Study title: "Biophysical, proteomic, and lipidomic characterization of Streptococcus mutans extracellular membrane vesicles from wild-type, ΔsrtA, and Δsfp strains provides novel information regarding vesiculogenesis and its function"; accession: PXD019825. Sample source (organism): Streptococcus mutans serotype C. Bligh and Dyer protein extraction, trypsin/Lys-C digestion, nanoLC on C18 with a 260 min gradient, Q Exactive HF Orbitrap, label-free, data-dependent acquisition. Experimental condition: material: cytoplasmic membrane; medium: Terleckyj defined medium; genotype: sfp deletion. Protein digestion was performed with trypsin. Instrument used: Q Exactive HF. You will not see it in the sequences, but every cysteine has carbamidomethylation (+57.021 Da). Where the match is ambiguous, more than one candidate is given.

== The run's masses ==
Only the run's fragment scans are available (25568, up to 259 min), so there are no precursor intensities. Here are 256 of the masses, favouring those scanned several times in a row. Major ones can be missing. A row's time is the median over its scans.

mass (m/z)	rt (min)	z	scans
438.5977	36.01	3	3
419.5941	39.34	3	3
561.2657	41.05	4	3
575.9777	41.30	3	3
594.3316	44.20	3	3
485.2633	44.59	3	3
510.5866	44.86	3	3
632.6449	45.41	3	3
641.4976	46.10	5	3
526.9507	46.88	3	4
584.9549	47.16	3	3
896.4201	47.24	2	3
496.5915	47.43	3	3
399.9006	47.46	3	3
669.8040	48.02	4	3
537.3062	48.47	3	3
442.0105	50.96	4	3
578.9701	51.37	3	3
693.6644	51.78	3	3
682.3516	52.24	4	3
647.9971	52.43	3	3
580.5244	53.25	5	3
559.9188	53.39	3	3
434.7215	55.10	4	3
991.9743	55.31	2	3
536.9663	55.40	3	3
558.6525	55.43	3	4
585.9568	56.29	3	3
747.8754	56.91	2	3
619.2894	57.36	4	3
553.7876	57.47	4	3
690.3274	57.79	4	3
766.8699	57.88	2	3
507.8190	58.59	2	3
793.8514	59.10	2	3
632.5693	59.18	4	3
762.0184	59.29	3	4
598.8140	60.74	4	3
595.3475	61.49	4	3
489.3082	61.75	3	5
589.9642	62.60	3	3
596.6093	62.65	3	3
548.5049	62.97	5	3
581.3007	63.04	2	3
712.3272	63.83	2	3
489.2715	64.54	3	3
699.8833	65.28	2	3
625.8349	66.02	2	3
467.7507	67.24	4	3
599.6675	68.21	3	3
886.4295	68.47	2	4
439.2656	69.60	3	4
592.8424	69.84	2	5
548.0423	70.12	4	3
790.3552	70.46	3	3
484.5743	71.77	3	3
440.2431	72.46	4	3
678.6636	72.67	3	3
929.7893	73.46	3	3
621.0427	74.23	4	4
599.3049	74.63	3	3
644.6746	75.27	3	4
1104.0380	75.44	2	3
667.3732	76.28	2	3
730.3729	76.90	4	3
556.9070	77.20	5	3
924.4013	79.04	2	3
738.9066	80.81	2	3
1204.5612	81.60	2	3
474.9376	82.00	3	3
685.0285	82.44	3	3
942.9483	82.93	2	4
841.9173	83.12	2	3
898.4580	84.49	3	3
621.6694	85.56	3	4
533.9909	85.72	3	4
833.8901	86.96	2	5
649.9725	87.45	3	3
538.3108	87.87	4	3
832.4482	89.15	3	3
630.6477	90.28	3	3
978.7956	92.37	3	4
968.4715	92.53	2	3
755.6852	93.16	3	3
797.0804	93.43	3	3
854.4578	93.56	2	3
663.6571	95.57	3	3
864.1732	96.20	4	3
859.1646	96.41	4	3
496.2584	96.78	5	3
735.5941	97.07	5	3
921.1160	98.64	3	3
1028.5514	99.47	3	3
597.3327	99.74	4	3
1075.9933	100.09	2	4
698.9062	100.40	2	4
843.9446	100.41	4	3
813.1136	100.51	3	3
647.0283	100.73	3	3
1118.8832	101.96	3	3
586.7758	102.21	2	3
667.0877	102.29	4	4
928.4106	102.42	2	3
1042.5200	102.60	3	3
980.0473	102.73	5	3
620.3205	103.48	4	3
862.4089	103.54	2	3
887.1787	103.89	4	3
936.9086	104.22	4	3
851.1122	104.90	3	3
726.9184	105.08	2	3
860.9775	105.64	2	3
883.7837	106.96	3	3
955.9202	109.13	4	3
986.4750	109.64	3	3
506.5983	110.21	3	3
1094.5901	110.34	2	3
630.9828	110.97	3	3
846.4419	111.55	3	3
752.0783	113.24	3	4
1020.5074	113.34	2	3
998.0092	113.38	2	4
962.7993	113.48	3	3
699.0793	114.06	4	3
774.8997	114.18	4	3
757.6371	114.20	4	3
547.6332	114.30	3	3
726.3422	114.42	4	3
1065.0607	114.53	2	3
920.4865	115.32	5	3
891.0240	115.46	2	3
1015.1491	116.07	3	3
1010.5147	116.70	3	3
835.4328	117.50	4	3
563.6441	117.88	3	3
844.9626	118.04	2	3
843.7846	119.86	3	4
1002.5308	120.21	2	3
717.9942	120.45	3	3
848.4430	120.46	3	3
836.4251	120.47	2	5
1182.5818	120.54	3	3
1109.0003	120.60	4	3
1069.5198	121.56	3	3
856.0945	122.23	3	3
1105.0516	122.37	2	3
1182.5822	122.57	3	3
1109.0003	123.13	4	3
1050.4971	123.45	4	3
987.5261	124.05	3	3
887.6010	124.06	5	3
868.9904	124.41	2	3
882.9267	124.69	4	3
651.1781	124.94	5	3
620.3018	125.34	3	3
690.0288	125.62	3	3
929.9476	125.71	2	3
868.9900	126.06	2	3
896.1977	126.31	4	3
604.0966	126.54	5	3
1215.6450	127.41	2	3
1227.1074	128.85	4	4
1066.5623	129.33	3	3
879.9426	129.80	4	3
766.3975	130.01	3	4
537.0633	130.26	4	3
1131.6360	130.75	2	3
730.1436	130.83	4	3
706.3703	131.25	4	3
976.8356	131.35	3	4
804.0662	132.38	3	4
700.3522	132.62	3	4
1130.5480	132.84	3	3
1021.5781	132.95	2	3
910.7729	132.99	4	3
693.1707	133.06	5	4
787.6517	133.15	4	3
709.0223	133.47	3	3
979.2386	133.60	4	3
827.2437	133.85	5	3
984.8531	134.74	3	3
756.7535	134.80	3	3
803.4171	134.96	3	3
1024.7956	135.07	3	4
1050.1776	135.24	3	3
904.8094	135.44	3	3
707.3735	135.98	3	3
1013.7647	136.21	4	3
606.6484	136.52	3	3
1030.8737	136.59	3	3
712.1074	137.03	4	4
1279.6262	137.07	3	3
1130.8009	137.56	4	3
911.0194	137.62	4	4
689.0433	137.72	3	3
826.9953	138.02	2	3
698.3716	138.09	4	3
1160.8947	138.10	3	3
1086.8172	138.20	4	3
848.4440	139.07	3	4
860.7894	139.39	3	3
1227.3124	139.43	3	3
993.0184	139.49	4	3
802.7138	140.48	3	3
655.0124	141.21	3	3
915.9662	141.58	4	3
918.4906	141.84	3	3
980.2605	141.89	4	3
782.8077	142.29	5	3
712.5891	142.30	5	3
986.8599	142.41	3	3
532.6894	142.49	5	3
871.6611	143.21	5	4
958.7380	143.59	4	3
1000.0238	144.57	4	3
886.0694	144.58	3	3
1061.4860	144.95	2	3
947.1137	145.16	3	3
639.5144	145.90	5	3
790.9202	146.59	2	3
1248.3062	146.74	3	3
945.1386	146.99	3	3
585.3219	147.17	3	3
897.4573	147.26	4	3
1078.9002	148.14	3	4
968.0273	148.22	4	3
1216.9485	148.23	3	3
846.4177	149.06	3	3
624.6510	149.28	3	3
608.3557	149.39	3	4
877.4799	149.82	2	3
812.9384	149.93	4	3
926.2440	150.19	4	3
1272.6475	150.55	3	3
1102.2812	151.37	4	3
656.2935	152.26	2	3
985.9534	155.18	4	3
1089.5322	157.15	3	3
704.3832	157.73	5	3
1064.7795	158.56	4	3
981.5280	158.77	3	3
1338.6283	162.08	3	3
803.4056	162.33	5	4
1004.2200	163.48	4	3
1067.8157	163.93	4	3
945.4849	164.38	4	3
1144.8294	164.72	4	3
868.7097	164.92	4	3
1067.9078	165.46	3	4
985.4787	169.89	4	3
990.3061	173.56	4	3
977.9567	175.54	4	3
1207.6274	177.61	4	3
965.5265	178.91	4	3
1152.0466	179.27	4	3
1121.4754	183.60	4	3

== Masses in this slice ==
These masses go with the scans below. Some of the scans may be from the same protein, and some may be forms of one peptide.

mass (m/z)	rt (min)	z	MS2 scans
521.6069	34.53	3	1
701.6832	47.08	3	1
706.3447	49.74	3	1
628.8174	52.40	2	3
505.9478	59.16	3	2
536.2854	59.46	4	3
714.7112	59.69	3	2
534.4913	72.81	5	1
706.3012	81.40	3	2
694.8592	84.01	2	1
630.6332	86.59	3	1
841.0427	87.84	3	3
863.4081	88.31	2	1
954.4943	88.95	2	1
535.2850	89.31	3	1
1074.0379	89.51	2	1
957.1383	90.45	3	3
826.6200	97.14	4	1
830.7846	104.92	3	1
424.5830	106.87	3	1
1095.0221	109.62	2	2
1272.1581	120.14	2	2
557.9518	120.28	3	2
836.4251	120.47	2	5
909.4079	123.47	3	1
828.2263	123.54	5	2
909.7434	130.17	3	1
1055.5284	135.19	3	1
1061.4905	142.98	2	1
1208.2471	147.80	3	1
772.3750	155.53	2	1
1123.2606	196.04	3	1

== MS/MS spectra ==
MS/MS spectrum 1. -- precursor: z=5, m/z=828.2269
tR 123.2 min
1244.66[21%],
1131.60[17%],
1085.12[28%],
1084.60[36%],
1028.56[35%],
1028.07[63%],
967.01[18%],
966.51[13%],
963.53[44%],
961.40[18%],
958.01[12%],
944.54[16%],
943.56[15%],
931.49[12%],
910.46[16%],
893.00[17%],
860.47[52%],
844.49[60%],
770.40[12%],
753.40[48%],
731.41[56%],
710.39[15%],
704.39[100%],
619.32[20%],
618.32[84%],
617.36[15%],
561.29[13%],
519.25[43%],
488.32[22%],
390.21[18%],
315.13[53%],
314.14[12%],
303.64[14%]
Hits: none found
Seems to contain ions of: GEQLEAAINALKNGEVLLVENTR, 3+, precursor 827.78. Ions: b3 315.13, y3 390.21, y4 519.25, y5 618.32, y6 731.41, y7 844.49, y8 943.56

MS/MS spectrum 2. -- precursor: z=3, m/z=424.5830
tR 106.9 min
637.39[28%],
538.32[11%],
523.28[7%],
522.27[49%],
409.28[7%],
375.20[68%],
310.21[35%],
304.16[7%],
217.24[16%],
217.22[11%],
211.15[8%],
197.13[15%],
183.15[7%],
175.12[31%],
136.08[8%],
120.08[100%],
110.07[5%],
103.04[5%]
Hits:
1. VPIVLDIFAER (0.99)
Source protein: Formate acetyltransferase (pfl, Q59934)
Assigned peaks:
120.08,immonium F
375.20,y3
522.27,y4
310.21,b3
175.12,y1
637.39,b6
197.13,b2
538.32,internal PIVLD
211.15,internal PI
183.15,internal PI-CO
409.28,b4
304.16,y2

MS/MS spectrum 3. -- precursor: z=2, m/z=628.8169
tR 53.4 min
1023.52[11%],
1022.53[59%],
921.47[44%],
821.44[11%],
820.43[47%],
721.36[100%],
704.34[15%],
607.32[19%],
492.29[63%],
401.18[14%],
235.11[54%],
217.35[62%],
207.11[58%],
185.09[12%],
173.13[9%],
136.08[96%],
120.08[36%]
Hits:
1. YATTVNDGIFR (0.99)
Source protein: Formate acetyltransferase (pfl, Q59934)
Assigned peaks:
721.36,y6
136.08,immonium Y
492.29,y4
1022.53,y9
207.11,a2
235.11,b2
820.43,y7
120.08,immonium F
607.32,y5
704.34,y6-NH3

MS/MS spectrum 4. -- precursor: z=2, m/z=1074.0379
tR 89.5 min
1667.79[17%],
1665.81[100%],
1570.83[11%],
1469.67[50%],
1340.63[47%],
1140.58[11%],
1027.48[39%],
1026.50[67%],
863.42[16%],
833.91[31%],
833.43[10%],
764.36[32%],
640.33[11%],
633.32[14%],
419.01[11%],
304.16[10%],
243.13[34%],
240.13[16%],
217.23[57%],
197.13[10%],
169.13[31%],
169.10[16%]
Hits:
1. IEAPAPVESNIYVMTVEER (0.99)
Source protein: Glutamine synthetase (glnA, Q8DVU9)
Assigned peaks:
1665.81,y14
1026.50,y8
1469.67,y12
1340.63,y11
243.13,b2
764.36,y6
169.13,internal PV-CO
240.13,internal APA
169.10,internal AP
863.42,y7
633.32,y5
640.33,internal PVESNI
833.43,y14^2
197.13,internal PV
304.16,y2

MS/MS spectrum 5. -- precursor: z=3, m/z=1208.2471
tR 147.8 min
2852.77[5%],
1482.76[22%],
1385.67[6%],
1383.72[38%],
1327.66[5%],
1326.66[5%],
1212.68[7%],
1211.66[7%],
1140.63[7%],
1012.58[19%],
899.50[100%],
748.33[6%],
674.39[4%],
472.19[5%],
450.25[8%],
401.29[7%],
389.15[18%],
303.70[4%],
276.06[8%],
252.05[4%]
Hits:
1. CDLLTYEFENVDADGLDAVVGDAQLPQGTDLLR (0.90)
Source protein: N5-carboxyaminoimidazole ribonucleotide synthase (purK, Q8DWJ4)
Assigned peaks:
899.50,y8
1383.72,y13
1482.76,y14
1012.58,y9
389.15,b3
450.25,y8^2
276.06,b2
1211.66,y11
401.29,y3
1140.63,y10
748.33,b6-H2O
674.39,y6

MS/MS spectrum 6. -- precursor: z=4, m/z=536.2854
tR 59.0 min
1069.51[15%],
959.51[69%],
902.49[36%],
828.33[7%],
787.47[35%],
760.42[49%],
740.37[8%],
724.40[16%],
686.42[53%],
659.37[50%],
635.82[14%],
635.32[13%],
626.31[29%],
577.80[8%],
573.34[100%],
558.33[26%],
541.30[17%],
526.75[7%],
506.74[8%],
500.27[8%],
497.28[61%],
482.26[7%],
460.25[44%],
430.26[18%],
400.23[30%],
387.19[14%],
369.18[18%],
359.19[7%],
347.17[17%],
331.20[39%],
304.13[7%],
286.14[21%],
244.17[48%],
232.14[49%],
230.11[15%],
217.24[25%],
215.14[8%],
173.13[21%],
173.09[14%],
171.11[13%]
Hits:
1. KLDFAHANDGISLTTQVSPK (0.90)
Source protein: Formate acetyltransferase (pfl, Q59934)
Assigned peaks:
659.37,y6
760.42,y7
244.17,y2
331.20,y3
626.31,b12-H2O^2
558.33,y5
430.26,y4
541.30,y5-NH3
1069.51,b10
635.82,b12^2 M+1
635.32,b12^2
506.74,b9^2
526.75,b10-NH3^2
Likely co-fragmented peptide: LGDTLLIDGR, 2+, precursor 536.80. Ions: b2 171.11, y2 232.14, b3 286.14, y3 347.17, b4 387.19, y4 460.25, b5 500.27, y5 573.34, y6 686.42, y7 787.47, y8 902.49, y9 959.51

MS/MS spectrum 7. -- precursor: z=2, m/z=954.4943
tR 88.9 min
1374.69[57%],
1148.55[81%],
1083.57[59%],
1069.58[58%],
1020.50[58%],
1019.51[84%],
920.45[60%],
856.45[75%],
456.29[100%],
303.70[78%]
Hits:
1. SLYGLNLQVSTM[+15.9949]EPALR (0.90)
Source protein: Choline ABC transporter, osmoprotectant binding protein (opuBc, Q8DU55)
Assigned peaks:
456.29,y4
1019.51,y9
856.45,y8-CH4SO
920.45,y8
1374.69,y12

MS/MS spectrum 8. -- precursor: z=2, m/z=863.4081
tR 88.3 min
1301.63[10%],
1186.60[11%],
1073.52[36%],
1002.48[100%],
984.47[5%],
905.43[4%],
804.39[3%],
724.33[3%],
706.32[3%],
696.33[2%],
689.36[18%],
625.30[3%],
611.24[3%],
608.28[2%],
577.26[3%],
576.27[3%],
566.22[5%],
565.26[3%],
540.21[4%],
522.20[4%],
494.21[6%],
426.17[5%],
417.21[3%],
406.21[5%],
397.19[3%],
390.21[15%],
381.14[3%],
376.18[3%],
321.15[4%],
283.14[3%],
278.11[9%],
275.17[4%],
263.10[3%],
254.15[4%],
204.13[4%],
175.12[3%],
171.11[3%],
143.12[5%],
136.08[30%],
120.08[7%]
Hits:
1. GGYFDLAPTDLADNTR (0.99)
Source protein: Glutamine synthetase (glnA, Q8DVU9)
Assigned peaks:
1002.48,y9
1073.52,y10
136.08,immonium Y
689.36,y6
390.21,y3
1186.60,y11
1301.63,y12
278.11,b3
120.08,immonium F
426.17,internal YFD
984.47,y9-H2O
522.20,b5-H2O
540.21,b5
905.43,y8
576.27,y5
376.18,internal FDL
263.10,internal FD
175.12,y1
724.33,b7
706.32,b7-H2O
804.39,y7
696.33,a7

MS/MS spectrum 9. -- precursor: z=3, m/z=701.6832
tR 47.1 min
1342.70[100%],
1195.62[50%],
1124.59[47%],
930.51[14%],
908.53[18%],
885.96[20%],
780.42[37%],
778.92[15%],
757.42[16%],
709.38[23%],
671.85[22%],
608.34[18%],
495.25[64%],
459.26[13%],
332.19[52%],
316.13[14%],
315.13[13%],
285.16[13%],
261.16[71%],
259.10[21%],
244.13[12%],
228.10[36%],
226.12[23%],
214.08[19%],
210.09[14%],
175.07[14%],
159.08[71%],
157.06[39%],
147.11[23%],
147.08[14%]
Hits:
1. ASSSGSNGIFATDKATIYANK (0.99)
Source protein: Adhesin (IGS65_004350, A0AAX1K4J4)
Assigned peaks:
1342.70,y12
159.08,b2
261.16,y2
495.25,y4
332.19,y3
1195.62,y11
1124.59,y10
157.06,internal SS-H2O
780.42,y7
228.10,b3-H2O
709.38,y6
147.11,y1
671.85,y12^2
259.10,internal GSN
885.96,y17^2
908.53,y8
608.34,y5
147.08,internal SS-CO
175.07,internal SS
316.13,internal GSNG
315.13,b4-H2O
285.16,internal NGI
244.13,y2-NH3

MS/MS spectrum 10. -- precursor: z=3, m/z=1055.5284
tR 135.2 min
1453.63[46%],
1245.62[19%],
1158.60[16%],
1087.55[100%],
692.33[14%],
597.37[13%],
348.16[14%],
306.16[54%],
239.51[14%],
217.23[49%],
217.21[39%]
Hits:
1. LAADLIGSSWTFASLEQESAPGQISLADMR (0.60)
Source protein: 3-dehydroquinate dehydratase (aroD, Q8DUW4), if the peptide is right
Assigned peaks:
1087.55,y10
306.16,y2
1245.62,y12
1158.60,y11
692.33,y6
597.37,b6

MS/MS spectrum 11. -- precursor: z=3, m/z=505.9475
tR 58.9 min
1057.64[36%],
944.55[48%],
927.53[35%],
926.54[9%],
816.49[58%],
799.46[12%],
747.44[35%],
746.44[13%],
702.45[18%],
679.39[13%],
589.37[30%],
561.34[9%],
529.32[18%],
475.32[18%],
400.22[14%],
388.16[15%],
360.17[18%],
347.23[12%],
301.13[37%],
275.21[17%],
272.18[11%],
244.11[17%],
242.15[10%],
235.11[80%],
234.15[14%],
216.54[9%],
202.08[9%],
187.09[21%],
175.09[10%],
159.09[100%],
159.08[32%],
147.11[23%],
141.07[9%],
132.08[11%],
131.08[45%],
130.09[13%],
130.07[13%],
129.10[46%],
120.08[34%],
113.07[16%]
Hits:
1. ASGGWLQNLNSLKK (0.99)
Source protein: Formate acetyltransferase (pfl, Q59934)
Assigned peaks:
159.09,immonium W
816.49,y7
944.55,y8
129.10,y1-H2O
131.08,a2
1057.64,y9
927.53,y8-NH3
159.08,b2
589.37,y5
147.11,y1
475.32,y4
529.32,y9^2
702.45,y6
244.11,internal GW
275.21,y2
388.16,internal SGGW
679.39,y12^2
130.09,y1-NH3
799.46,y7-NH3
242.15,internal LQ
926.54,y8-H2O
141.07,b2-H2O
202.08,internal NS

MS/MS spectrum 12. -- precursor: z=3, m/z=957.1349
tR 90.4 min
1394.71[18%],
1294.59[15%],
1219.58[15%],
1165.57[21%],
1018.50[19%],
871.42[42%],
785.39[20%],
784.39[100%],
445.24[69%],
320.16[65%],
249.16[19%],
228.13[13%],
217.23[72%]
Hits:
1. GVYLNEDGSVNLSKVEFFSPGANPSNK (0.90)
Source protein: Formate acetyltransferase (pfl, Q59934)
Assigned peaks:
784.39,y8
445.24,y4
320.16,b3
871.42,y9
1165.57,y11
1018.50,y10
1294.59,y12
228.13,internal LN

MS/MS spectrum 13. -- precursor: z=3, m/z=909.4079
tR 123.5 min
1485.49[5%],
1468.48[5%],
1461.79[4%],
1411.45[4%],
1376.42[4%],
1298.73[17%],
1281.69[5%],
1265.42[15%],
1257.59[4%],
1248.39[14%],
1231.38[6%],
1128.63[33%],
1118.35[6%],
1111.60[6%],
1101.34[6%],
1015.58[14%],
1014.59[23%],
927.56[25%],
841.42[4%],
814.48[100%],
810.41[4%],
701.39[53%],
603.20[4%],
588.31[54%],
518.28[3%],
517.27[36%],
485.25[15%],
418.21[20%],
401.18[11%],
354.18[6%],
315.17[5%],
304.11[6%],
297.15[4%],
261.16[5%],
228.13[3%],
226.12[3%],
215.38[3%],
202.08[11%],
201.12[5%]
Hits:
1. SGDDNNGDNDNFYGINSILLAVNER (0.90)
Source protein: Adhesin (IGS65_004350, A0AAX1K4J4)
Assigned peaks:
814.48,y7
588.31,y5
701.39,y6
517.27,y4
1128.63,y10
927.56,y8
1014.59,y9
418.21,y3
1298.73,y12
1265.42,b12
1248.39,b12-NH3
401.18,y3-NH3
202.08,internal NS
1101.34,b11-NH3
1118.35,b11
1111.60,y10-NH3
201.12,internal SI
1468.48,b14-NH3
1281.69,y12-NH3
1485.49,b14
315.17,internal INS
1461.79,y13
1411.45,b13-NH3
603.20,b6
297.15,internal INS-H2O
228.13,internal IN

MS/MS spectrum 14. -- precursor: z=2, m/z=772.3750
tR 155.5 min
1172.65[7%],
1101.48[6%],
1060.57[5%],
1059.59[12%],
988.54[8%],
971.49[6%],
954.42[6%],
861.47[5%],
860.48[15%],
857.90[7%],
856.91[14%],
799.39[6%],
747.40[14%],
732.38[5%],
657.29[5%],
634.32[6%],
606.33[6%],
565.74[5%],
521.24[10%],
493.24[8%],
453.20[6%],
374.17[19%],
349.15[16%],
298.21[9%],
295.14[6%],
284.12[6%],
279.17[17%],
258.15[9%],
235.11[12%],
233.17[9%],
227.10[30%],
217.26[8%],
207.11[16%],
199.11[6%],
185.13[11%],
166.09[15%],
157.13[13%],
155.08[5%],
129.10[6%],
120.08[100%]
Hits:
1. SFNLGPEPEFFLF (0.80)
Source protein: Glutamine synthetase (glnA, Q8DVU9), if the peptide is right
Assigned peaks:
120.08,immonium F
227.10,internal PE
374.17,internal PEF
279.17,y2
207.11,a2
349.15,b3
166.09,y1
235.11,b2
521.24,internal PEFF
1101.48,b10-NH3
634.32,internal PEFFL
284.12,internal GPE
799.39,y6
295.14,internal FF
453.20,internal PEPE
954.42,b9-NH3
199.11,internal PE-CO
155.08,internal GP

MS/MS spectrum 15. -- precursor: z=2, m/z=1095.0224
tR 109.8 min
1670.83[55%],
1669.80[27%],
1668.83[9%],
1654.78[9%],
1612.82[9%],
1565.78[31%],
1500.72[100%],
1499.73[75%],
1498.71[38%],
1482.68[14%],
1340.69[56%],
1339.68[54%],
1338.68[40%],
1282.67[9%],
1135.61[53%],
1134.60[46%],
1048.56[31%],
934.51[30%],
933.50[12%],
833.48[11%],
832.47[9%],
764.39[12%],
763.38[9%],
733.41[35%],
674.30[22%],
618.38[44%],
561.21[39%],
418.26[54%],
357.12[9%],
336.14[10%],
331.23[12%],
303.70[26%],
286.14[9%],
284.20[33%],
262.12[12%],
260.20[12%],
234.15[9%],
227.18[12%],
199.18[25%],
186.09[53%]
Hits:
1. ANMGFGICGFSNTVDSLSAIK (0.99)
Source protein: Formate acetyltransferase (pfl, Q59934)
Assigned peaks:
1340.69,y13 M+2
1339.68,y13 M+1
418.26,y4
186.09,b2
1135.61,y11 M+1
1134.60,y11
618.38,y6
1338.68,y13
561.21,b6-NH3
1498.71,y14
733.41,y7
674.30,b7-NH3
260.20,y2
331.23,y3
262.12,internal GFG
832.47,y8
1668.83,y16
357.12,b4-NH3

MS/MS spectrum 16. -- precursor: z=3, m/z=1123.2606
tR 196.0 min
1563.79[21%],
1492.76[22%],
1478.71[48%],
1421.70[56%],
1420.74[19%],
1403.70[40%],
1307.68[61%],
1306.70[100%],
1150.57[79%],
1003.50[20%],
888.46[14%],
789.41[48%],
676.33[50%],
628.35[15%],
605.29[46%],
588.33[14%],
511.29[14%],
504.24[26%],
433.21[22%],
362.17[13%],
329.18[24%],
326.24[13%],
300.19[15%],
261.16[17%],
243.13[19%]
Hits: unassigned

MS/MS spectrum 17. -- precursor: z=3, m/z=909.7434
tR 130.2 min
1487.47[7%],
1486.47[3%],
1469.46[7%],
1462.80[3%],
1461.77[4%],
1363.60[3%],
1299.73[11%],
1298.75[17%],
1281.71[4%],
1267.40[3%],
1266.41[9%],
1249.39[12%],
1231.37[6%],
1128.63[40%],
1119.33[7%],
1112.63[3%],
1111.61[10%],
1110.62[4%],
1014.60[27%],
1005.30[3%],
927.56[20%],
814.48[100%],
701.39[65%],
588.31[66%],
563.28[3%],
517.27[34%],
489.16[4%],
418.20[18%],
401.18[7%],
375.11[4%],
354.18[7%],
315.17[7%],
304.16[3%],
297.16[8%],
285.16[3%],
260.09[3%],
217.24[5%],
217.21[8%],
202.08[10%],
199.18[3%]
Against scan 13, this peptide measures about 1.01 Da heavier. Recurring here: that scan's y4, y5, y6, y7, y8, y9, y10 and y12. Moved by the same mass: that scan's b12 to 1266.41.
Hits:
1. SGDDNN[+0.9840]GDNDNFYGINSILLAVNER (0.75)
2. SGDDNNGDN[+0.9840]DNFYGINSILLAVNER (0.15)
Source protein: Adhesin (IGS65_004350, A0AAX1K4J4)
Assigned peaks (top candidate):
814.48,y7
588.31,y5
701.39,y6
1128.63,y10
517.27,y4
1014.60,y9
927.56,y8
418.20,y3
1298.75,y12
1249.39,b12-NH3
202.08,internal NS
1111.61,y10-NH3
1266.41,b12
297.16,internal INS-H2O
1469.46,b14-NH3
1119.33,b11
315.17,internal INS
401.18,y3-NH3
489.16,b5
1281.71,y12-NH3
1110.62,y10-H2O
375.11,b4
285.16,internal GIN
304.16,y2
260.09,b3
1005.30,b10

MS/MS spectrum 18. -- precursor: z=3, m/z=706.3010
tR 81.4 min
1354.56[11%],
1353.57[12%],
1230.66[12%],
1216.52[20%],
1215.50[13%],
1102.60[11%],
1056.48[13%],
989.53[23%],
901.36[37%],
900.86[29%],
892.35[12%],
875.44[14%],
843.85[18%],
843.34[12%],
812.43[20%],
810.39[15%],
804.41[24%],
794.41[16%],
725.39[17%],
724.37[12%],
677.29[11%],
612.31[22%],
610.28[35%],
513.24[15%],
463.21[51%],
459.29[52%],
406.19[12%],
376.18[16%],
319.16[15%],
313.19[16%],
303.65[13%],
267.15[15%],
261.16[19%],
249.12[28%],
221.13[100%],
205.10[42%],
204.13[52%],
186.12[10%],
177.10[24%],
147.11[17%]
Hits:
1. FGINGSGMHCN[+0.9840]MSLFGSDGK (0.90)
Source protein: Glutamine synthetase (glnA, Q8DVU9)
Assigned peaks:
204.13,y2
463.21,y5
205.10,b2
610.28,y6
177.10,a2
843.85,y16^2 M+1
147.11,y1
810.39,y8
319.16,y3
1056.48,y10
1353.57,y12
843.34,y16^2
406.19,y4
677.29,y12^2
186.12,y2-H2O

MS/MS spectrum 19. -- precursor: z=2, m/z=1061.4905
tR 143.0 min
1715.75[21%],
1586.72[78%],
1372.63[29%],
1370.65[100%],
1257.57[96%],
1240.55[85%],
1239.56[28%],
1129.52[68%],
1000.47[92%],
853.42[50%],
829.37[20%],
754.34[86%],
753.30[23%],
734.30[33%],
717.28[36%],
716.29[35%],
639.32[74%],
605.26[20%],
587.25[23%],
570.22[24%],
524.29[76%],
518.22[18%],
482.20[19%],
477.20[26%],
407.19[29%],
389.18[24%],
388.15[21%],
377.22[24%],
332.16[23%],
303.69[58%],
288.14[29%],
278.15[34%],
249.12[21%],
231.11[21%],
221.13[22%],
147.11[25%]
Hits:
1. GTFTESEIQEFVDDFVMK (0.99)
Source protein: Formate acetyltransferase (pfl, Q59934)
Assigned peaks:
1370.65,y11
1257.57,y10
1000.47,y8
754.34,y6
1240.55,y10-NH3
1586.72,y13
524.29,y4
639.32,y5
1129.52,y9
853.42,y7
278.15,y2
734.30,b7-H2O
407.19,b4
288.14,b3-H2O
1239.56,y10-H2O
477.20,internal FVDD
147.11,y1
377.22,y3
389.18,b4-H2O
221.13,internal TF-CO
249.12,internal TF
1715.75,y14
231.11,internal VM
605.26,b6-H2O
518.22,b5-H2O

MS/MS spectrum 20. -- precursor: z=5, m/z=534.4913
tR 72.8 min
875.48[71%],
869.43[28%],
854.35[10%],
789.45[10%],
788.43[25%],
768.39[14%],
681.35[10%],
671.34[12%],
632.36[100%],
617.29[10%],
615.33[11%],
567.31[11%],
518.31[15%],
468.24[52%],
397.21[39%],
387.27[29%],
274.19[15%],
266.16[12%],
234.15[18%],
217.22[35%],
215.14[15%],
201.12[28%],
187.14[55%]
Hits:
1. HKLYKDSEATVSLLTITSNVAYSK (0.90)
Source protein: Formate acetyltransferase (pfl, Q59934)
Assigned peaks:
468.24,y4
397.21,y3
869.43,y8
234.15,y2
768.39,y7
266.16,b2
671.34,b12-H2O^2
567.31,y5
681.35,y6

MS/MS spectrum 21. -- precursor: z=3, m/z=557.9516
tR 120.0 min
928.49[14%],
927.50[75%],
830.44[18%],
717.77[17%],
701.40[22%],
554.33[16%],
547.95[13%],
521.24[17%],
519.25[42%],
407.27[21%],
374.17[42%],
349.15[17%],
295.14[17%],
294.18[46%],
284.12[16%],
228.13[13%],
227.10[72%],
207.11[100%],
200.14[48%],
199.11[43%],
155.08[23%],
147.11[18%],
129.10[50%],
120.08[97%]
Hits:
1. SFNLGPEPEFFLFK (0.99)
Source protein: Glutamine synthetase (glnA, Q8DVU9)
Assigned peaks:
207.11,a2
120.08,immonium F
927.50,y7
227.10,internal PE
129.10,y1-H2O
200.14,internal NL-CO
294.18,y2
199.11,internal PE-CO
519.25,b5
374.17,internal PEF
155.08,internal GP
701.40,y5
407.27,y3
830.44,y6
147.11,y1
349.15,b3
521.24,internal PEFF
295.14,internal FF
284.12,internal GPE
554.33,y4
228.13,internal NL

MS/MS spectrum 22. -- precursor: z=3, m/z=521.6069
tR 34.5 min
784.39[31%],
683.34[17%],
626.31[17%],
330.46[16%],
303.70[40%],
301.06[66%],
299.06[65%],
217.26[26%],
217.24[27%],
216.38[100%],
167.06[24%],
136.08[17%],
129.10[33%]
Hits:
1. SKYSLTVTGTYSQK (0.60)
Source protein: Adhesin (IGS65_004350, A0AAX1K4J4), if the peptide is right
Assigned peaks:
129.10,y1-H2O
784.39,y7
683.34,y6
626.31,y5
136.08,immonium Y

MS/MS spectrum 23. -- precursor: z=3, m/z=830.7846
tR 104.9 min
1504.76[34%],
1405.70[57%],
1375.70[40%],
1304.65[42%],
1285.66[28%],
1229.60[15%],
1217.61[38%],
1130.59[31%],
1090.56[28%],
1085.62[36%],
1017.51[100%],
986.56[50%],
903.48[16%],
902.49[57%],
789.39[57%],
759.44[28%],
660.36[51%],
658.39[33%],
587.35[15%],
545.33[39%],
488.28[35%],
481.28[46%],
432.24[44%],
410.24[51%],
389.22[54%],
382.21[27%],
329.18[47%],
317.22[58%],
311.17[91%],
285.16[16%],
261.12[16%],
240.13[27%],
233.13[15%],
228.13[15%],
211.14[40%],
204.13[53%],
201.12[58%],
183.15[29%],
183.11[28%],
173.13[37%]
Hits:
1. AGVTVAPYKVVTSSLDLEDLDLGK (0.99)
Source protein: N5-carboxyaminoimidazole ribonucleotide synthase (purK, Q8DWJ4)
Assigned peaks:
1017.51,y9
311.17,b4-H2O
201.12,internal VT
317.22,y3
1405.70,y13
789.39,y7
902.49,y8
389.22,internal PYK
204.13,y2
410.24,b5-H2O
660.36,y6
986.56,b10
329.18,b4
481.28,b6-H2O
432.24,y4
1304.65,y12
545.33,y5
1217.61,y11
173.13,internal VT-CO
1085.62,b11
488.28,internal PYKV
1504.76,y14
1130.59,y10
183.11,internal VT-H2O
261.12,internal PY
587.35,internal PYKVV
233.13,internal PY-CO
228.13,b3

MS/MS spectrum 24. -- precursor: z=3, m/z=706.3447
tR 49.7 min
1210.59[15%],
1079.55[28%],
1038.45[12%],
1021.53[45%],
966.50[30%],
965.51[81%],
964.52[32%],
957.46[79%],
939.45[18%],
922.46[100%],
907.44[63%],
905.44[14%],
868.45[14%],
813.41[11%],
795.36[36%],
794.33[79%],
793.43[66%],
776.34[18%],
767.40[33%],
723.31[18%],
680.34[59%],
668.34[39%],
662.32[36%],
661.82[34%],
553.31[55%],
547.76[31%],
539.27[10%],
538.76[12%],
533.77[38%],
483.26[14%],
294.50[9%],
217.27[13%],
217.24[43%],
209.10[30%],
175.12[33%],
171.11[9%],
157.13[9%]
Hits:
1. HAYSYTAIMNPTVN[+0.9840]SYKR (0.99)
Source protein: Glutamine synthetase (glnA, Q8DVU9)
Assigned peaks:
965.51,y8
794.33,b7
907.44,b8
553.31,y4
668.34,y5
767.40,y6
175.12,y1
209.10,b2
1079.55,y9
723.31,b6
776.34,b7-H2O
1210.59,y10
868.45,y7
483.26,y8^2
1038.45,b9

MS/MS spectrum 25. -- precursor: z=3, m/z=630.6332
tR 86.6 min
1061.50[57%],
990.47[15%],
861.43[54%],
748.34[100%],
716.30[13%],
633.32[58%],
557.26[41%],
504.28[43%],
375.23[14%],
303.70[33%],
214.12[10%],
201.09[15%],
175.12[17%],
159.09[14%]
Hits:
1. VNDWNSIAEIDEESIR (0.99)
Source protein: Formate acetyltransferase (pfl, Q59934)
Assigned peaks:
748.34,y6
633.32,y5
1061.50,y9
861.43,y7
504.28,y4
175.12,y1
990.47,y8
201.09,internal AE
375.23,y3
159.09,immonium W
716.30,b6
214.12,b2

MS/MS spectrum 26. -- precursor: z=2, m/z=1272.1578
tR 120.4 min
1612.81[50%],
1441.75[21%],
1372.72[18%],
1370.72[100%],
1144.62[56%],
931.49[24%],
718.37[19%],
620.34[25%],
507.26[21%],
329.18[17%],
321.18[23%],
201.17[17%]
Hits:
1. FLNTLDNIGNAPEPNLTVLWSSK (0.90)
Source protein: Formate acetyltransferase (pfl, Q59934)
Assigned peaks:
1370.72,y12
1144.62,y10
1612.81,y15
620.34,y5
931.49,b8
321.18,y3
1441.75,y13
507.26,y4
329.18,internal LNT

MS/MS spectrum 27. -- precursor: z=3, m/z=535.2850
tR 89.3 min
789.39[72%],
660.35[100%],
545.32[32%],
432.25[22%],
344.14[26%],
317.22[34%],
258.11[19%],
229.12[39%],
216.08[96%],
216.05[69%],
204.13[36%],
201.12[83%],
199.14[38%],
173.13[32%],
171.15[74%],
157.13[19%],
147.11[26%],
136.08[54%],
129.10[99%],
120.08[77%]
Against scan 23, this peptide measures about 886.50 Da lighter. The peaks in common include that scan's y2, y3, y4, y5, y6 and y7.
Hits:
1. VVTSSLDLEDLDLGK (0.99)
Source protein: N5-carboxyaminoimidazole ribonucleotide synthase (purK, Q8DWJ4)
Assigned peaks:
660.35,y6
129.10,y1-H2O
201.12,internal VT
171.15,a2
789.39,y7
229.12,internal LD
199.14,b2
204.13,y2
317.22,y3
173.13,internal VT-CO
545.32,y5
147.11,y1
344.14,internal DLD
432.25,y4

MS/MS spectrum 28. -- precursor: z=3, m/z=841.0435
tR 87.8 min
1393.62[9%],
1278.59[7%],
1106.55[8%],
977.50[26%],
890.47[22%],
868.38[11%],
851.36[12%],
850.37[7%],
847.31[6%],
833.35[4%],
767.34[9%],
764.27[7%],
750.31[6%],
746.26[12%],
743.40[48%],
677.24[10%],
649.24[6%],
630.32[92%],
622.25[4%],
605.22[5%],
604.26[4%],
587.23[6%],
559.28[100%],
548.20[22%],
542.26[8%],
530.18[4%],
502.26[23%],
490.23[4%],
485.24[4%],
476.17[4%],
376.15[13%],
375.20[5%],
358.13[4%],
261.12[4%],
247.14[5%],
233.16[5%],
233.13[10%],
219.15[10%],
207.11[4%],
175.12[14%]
Hits:
1. FVQDNYTPYDGDESFLAGPTER (0.99)
Source protein: Formate acetyltransferase (pfl, Q59934)
Assigned peaks:
559.28,y5
630.32,y6
743.40,y7
977.50,y9
502.26,y4
548.20,internal PYDGD
890.47,y8
175.12,y1
376.15,internal PYD
851.36,b7-NH3
868.38,b7
677.24,internal PYDGDE
233.13,internal PY-CO
219.15,a2
767.34,b6
1393.62,y13
1106.55,y10
542.26,y5-NH3
1278.59,y12
850.37,b7-H2O
750.31,b6-NH3
247.14,b2
375.20,b3
261.12,internal PY
358.13,internal QDN
485.24,y4-NH3
490.23,b4

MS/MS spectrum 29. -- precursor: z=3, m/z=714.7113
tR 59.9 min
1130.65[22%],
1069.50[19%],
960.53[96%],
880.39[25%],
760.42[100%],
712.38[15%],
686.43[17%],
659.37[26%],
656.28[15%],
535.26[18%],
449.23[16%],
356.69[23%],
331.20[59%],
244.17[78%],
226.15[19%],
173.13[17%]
Same neutral mass as scan 6, at another charge. Shared peaks include that scan's b10, y2, y3, y6 and y7.
Hits:
1. KLDFAHANDGISLTTQVSPK (0.90)
Source protein: Formate acetyltransferase (pfl, Q59934)
Assigned peaks:
760.42,y7
960.53,y9
244.17,y2
331.20,y3
659.37,y6
356.69,b6^2
1130.65,y11
1069.50,b10
226.15,y2-H2O
535.26,b10^2
449.23,b8^2
712.38,b6

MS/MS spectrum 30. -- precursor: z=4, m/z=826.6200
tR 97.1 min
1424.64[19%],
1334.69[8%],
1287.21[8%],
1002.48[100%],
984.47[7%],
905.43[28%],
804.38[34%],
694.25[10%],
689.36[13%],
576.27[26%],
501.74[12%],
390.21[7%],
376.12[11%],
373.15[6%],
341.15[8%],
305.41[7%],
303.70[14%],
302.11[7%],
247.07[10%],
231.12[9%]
Compared with scan 8, the neutral mass is about 1577.65 Da heavier. The peaks in common include that scan's y3, y5, y6, y7, y8 and y9.
Hits:
1. MDEFGNPTTEVNDKGGYFDLAPTDLADNTR (0.90)
Source protein: Glutamine synthetase (glnA, Q8DVU9)
Assigned peaks:
1002.48,y9
804.38,y7
905.43,y8
576.27,y5
689.36,y6
501.74,y9^2
376.12,b3
694.25,b6
247.07,b2
984.47,y9-H2O
390.21,y3

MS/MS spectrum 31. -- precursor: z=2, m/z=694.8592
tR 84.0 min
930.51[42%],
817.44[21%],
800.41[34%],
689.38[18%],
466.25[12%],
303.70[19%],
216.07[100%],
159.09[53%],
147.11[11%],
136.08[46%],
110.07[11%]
Hits:
1. ASGGWLQNLN[+0.9840]SLK (0.45)
2. ASGGWLQN[+0.9840]LNSLK (0.40)
Source protein: Formate acetyltransferase (pfl, Q59934)
Assigned peaks (top candidate):
159.09,immonium W
930.51,y8
800.41,y7-NH3
817.44,y7
689.38,y6
147.11,y1

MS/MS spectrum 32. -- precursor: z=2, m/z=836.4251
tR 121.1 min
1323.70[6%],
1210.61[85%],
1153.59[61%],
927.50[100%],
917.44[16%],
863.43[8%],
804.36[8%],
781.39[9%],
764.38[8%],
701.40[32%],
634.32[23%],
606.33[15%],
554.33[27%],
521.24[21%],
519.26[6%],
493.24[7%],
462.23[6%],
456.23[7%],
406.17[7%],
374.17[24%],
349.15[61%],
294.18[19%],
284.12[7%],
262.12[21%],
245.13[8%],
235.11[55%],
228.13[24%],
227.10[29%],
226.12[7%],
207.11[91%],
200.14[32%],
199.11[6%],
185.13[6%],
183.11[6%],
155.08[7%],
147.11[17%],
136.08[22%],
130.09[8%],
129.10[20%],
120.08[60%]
Same neutral mass as scan 21, in a different charge state. The peaks in common include that scan's b3, b5, y1, y2, y4, y5 and y7.
Hits:
1. SFNLGPEPEFFLFK (0.99)
Source protein: Glutamine synthetase (glnA, Q8DVU9)
Assigned peaks:
927.50,y7
207.11,a2
1210.61,y10
349.15,b3
1153.59,y9
120.08,immonium F
235.11,b2
701.40,y5
200.14,internal NL-CO
227.10,internal PE
554.33,y4
374.17,internal PEF
228.13,internal NL
634.32,internal PEFFL
262.12,internal FN
521.24,internal PEFF
129.10,y1-H2O
294.18,y2
147.11,y1
781.39,internal PEFFLF
130.09,y1-NH3
284.12,internal GPE
155.08,internal GP
519.26,b5
1323.70,y11
199.11,internal PE-CO
462.23,b4

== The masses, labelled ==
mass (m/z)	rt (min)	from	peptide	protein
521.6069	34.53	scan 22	SKYSLTVTGTYSQK (uncertain)	Adhesin (A0AAX1K4J4), if the peptide is right
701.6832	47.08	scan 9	ASSSGSNGIFATDKATIYANK	Adhesin (A0AAX1K4J4)
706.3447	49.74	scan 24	HAYSYTAIMNPTVN[+0.9840]SYKR	glnA
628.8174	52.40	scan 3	YATTVNDGIFR	pfl
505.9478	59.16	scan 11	ASGGWLQNLNSLKK	pfl
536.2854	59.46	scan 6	KLDFAHANDGISLTTQVSPK	pfl
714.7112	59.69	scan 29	KLDFAHANDGISLTTQVSPK	pfl
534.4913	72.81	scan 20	HKLYKDSEATVSLLTITSNVAYSK	pfl
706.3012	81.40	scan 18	FGINGSGMHCN[+0.9840]MSLFGSDGK	glnA
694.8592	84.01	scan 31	ASGGWLQNLN[+0.9840]SLK (site uncertain)	pfl
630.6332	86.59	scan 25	VNDWNSIAEIDEESIR	pfl
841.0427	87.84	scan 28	FVQDNYTPYDGDESFLAGPTER	pfl
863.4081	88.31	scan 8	GGYFDLAPTDLADNTR	glnA
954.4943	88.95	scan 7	SLYGLNLQVSTM[+15.9949]EPALR	opuBc
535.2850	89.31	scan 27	VVTSSLDLEDLDLGK	purK
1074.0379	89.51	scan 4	IEAPAPVESNIYVMTVEER	glnA
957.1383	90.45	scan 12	GVYLNEDGSVNLSKVEFFSPGANPSNK	pfl
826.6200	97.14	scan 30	MDEFGNPTTEVNDKGGYFDLAPTDLADNTR	glnA
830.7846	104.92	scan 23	AGVTVAPYKVVTSSLDLEDLDLGK	purK
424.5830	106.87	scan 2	VPIVLDIFAER	pfl
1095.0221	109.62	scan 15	ANMGFGICGFSNTVDSLSAIK	pfl
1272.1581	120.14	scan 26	FLNTLDNIGNAPEPNLTVLWSSK	pfl
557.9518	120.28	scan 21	SFNLGPEPEFFLFK	glnA
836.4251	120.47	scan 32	SFNLGPEPEFFLFK	glnA
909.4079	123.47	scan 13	SGDDNNGDNDNFYGINSILLAVNER	Adhesin (A0AAX1K4J4)
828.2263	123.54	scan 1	no label	-
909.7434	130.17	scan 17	SGDDNN[+0.9840]GDNDNFYGINSILLAVNER (site uncertain)	Adhesin (A0AAX1K4J4)
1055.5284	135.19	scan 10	LAADLIGSSWTFASLEQESAPGQISLADMR (uncertain)	aroD, if the peptide is right
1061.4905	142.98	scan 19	GTFTESEIQEFVDDFVMK	pfl
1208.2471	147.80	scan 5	CDLLTYEFENVDADGLDAVVGDAQLPQGTDLLR	purK
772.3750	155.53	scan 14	SFNLGPEPEFFLF (uncertain)	glnA, if the peptide is right
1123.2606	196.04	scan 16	no label	-

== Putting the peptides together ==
- Scans 2, 3, 6, 11, 12, 15, 19, 20, 25, 26, 28, 29 and 31: 12 peptides of Formate acetyltransferase (pfl, Q59934). These scans cover residues 32-53, 141-151, 198-213, 274-284, 289-306, 351-373, 520-540, 591-614 and 624-683 of its 775 residues.
- Scans 4, 8, 18, 21, 24, 30 and 32: 6 peptides of Glutamine synthetase (glnA, Q8DVU9). These scans cover residues 127-170, 238-257, 285-302 and 366-384 of its 448 residues. Scan 14 may belong here too.
- Scans 5, 23 and 27: 3 peptides of N5-carboxyaminoimidazole ribonucleotide synthase (purK, Q8DWJ4). These scans cover residues 65-97 and 113-136 of its 363 residues.
- Scans 9, 13 and 17: 2 peptides of Adhesin (IGS65_004350, A0AAX1K4J4). These scans cover residues 108-132 and 144-164 of its 518 residues. Scan 22 may belong here too.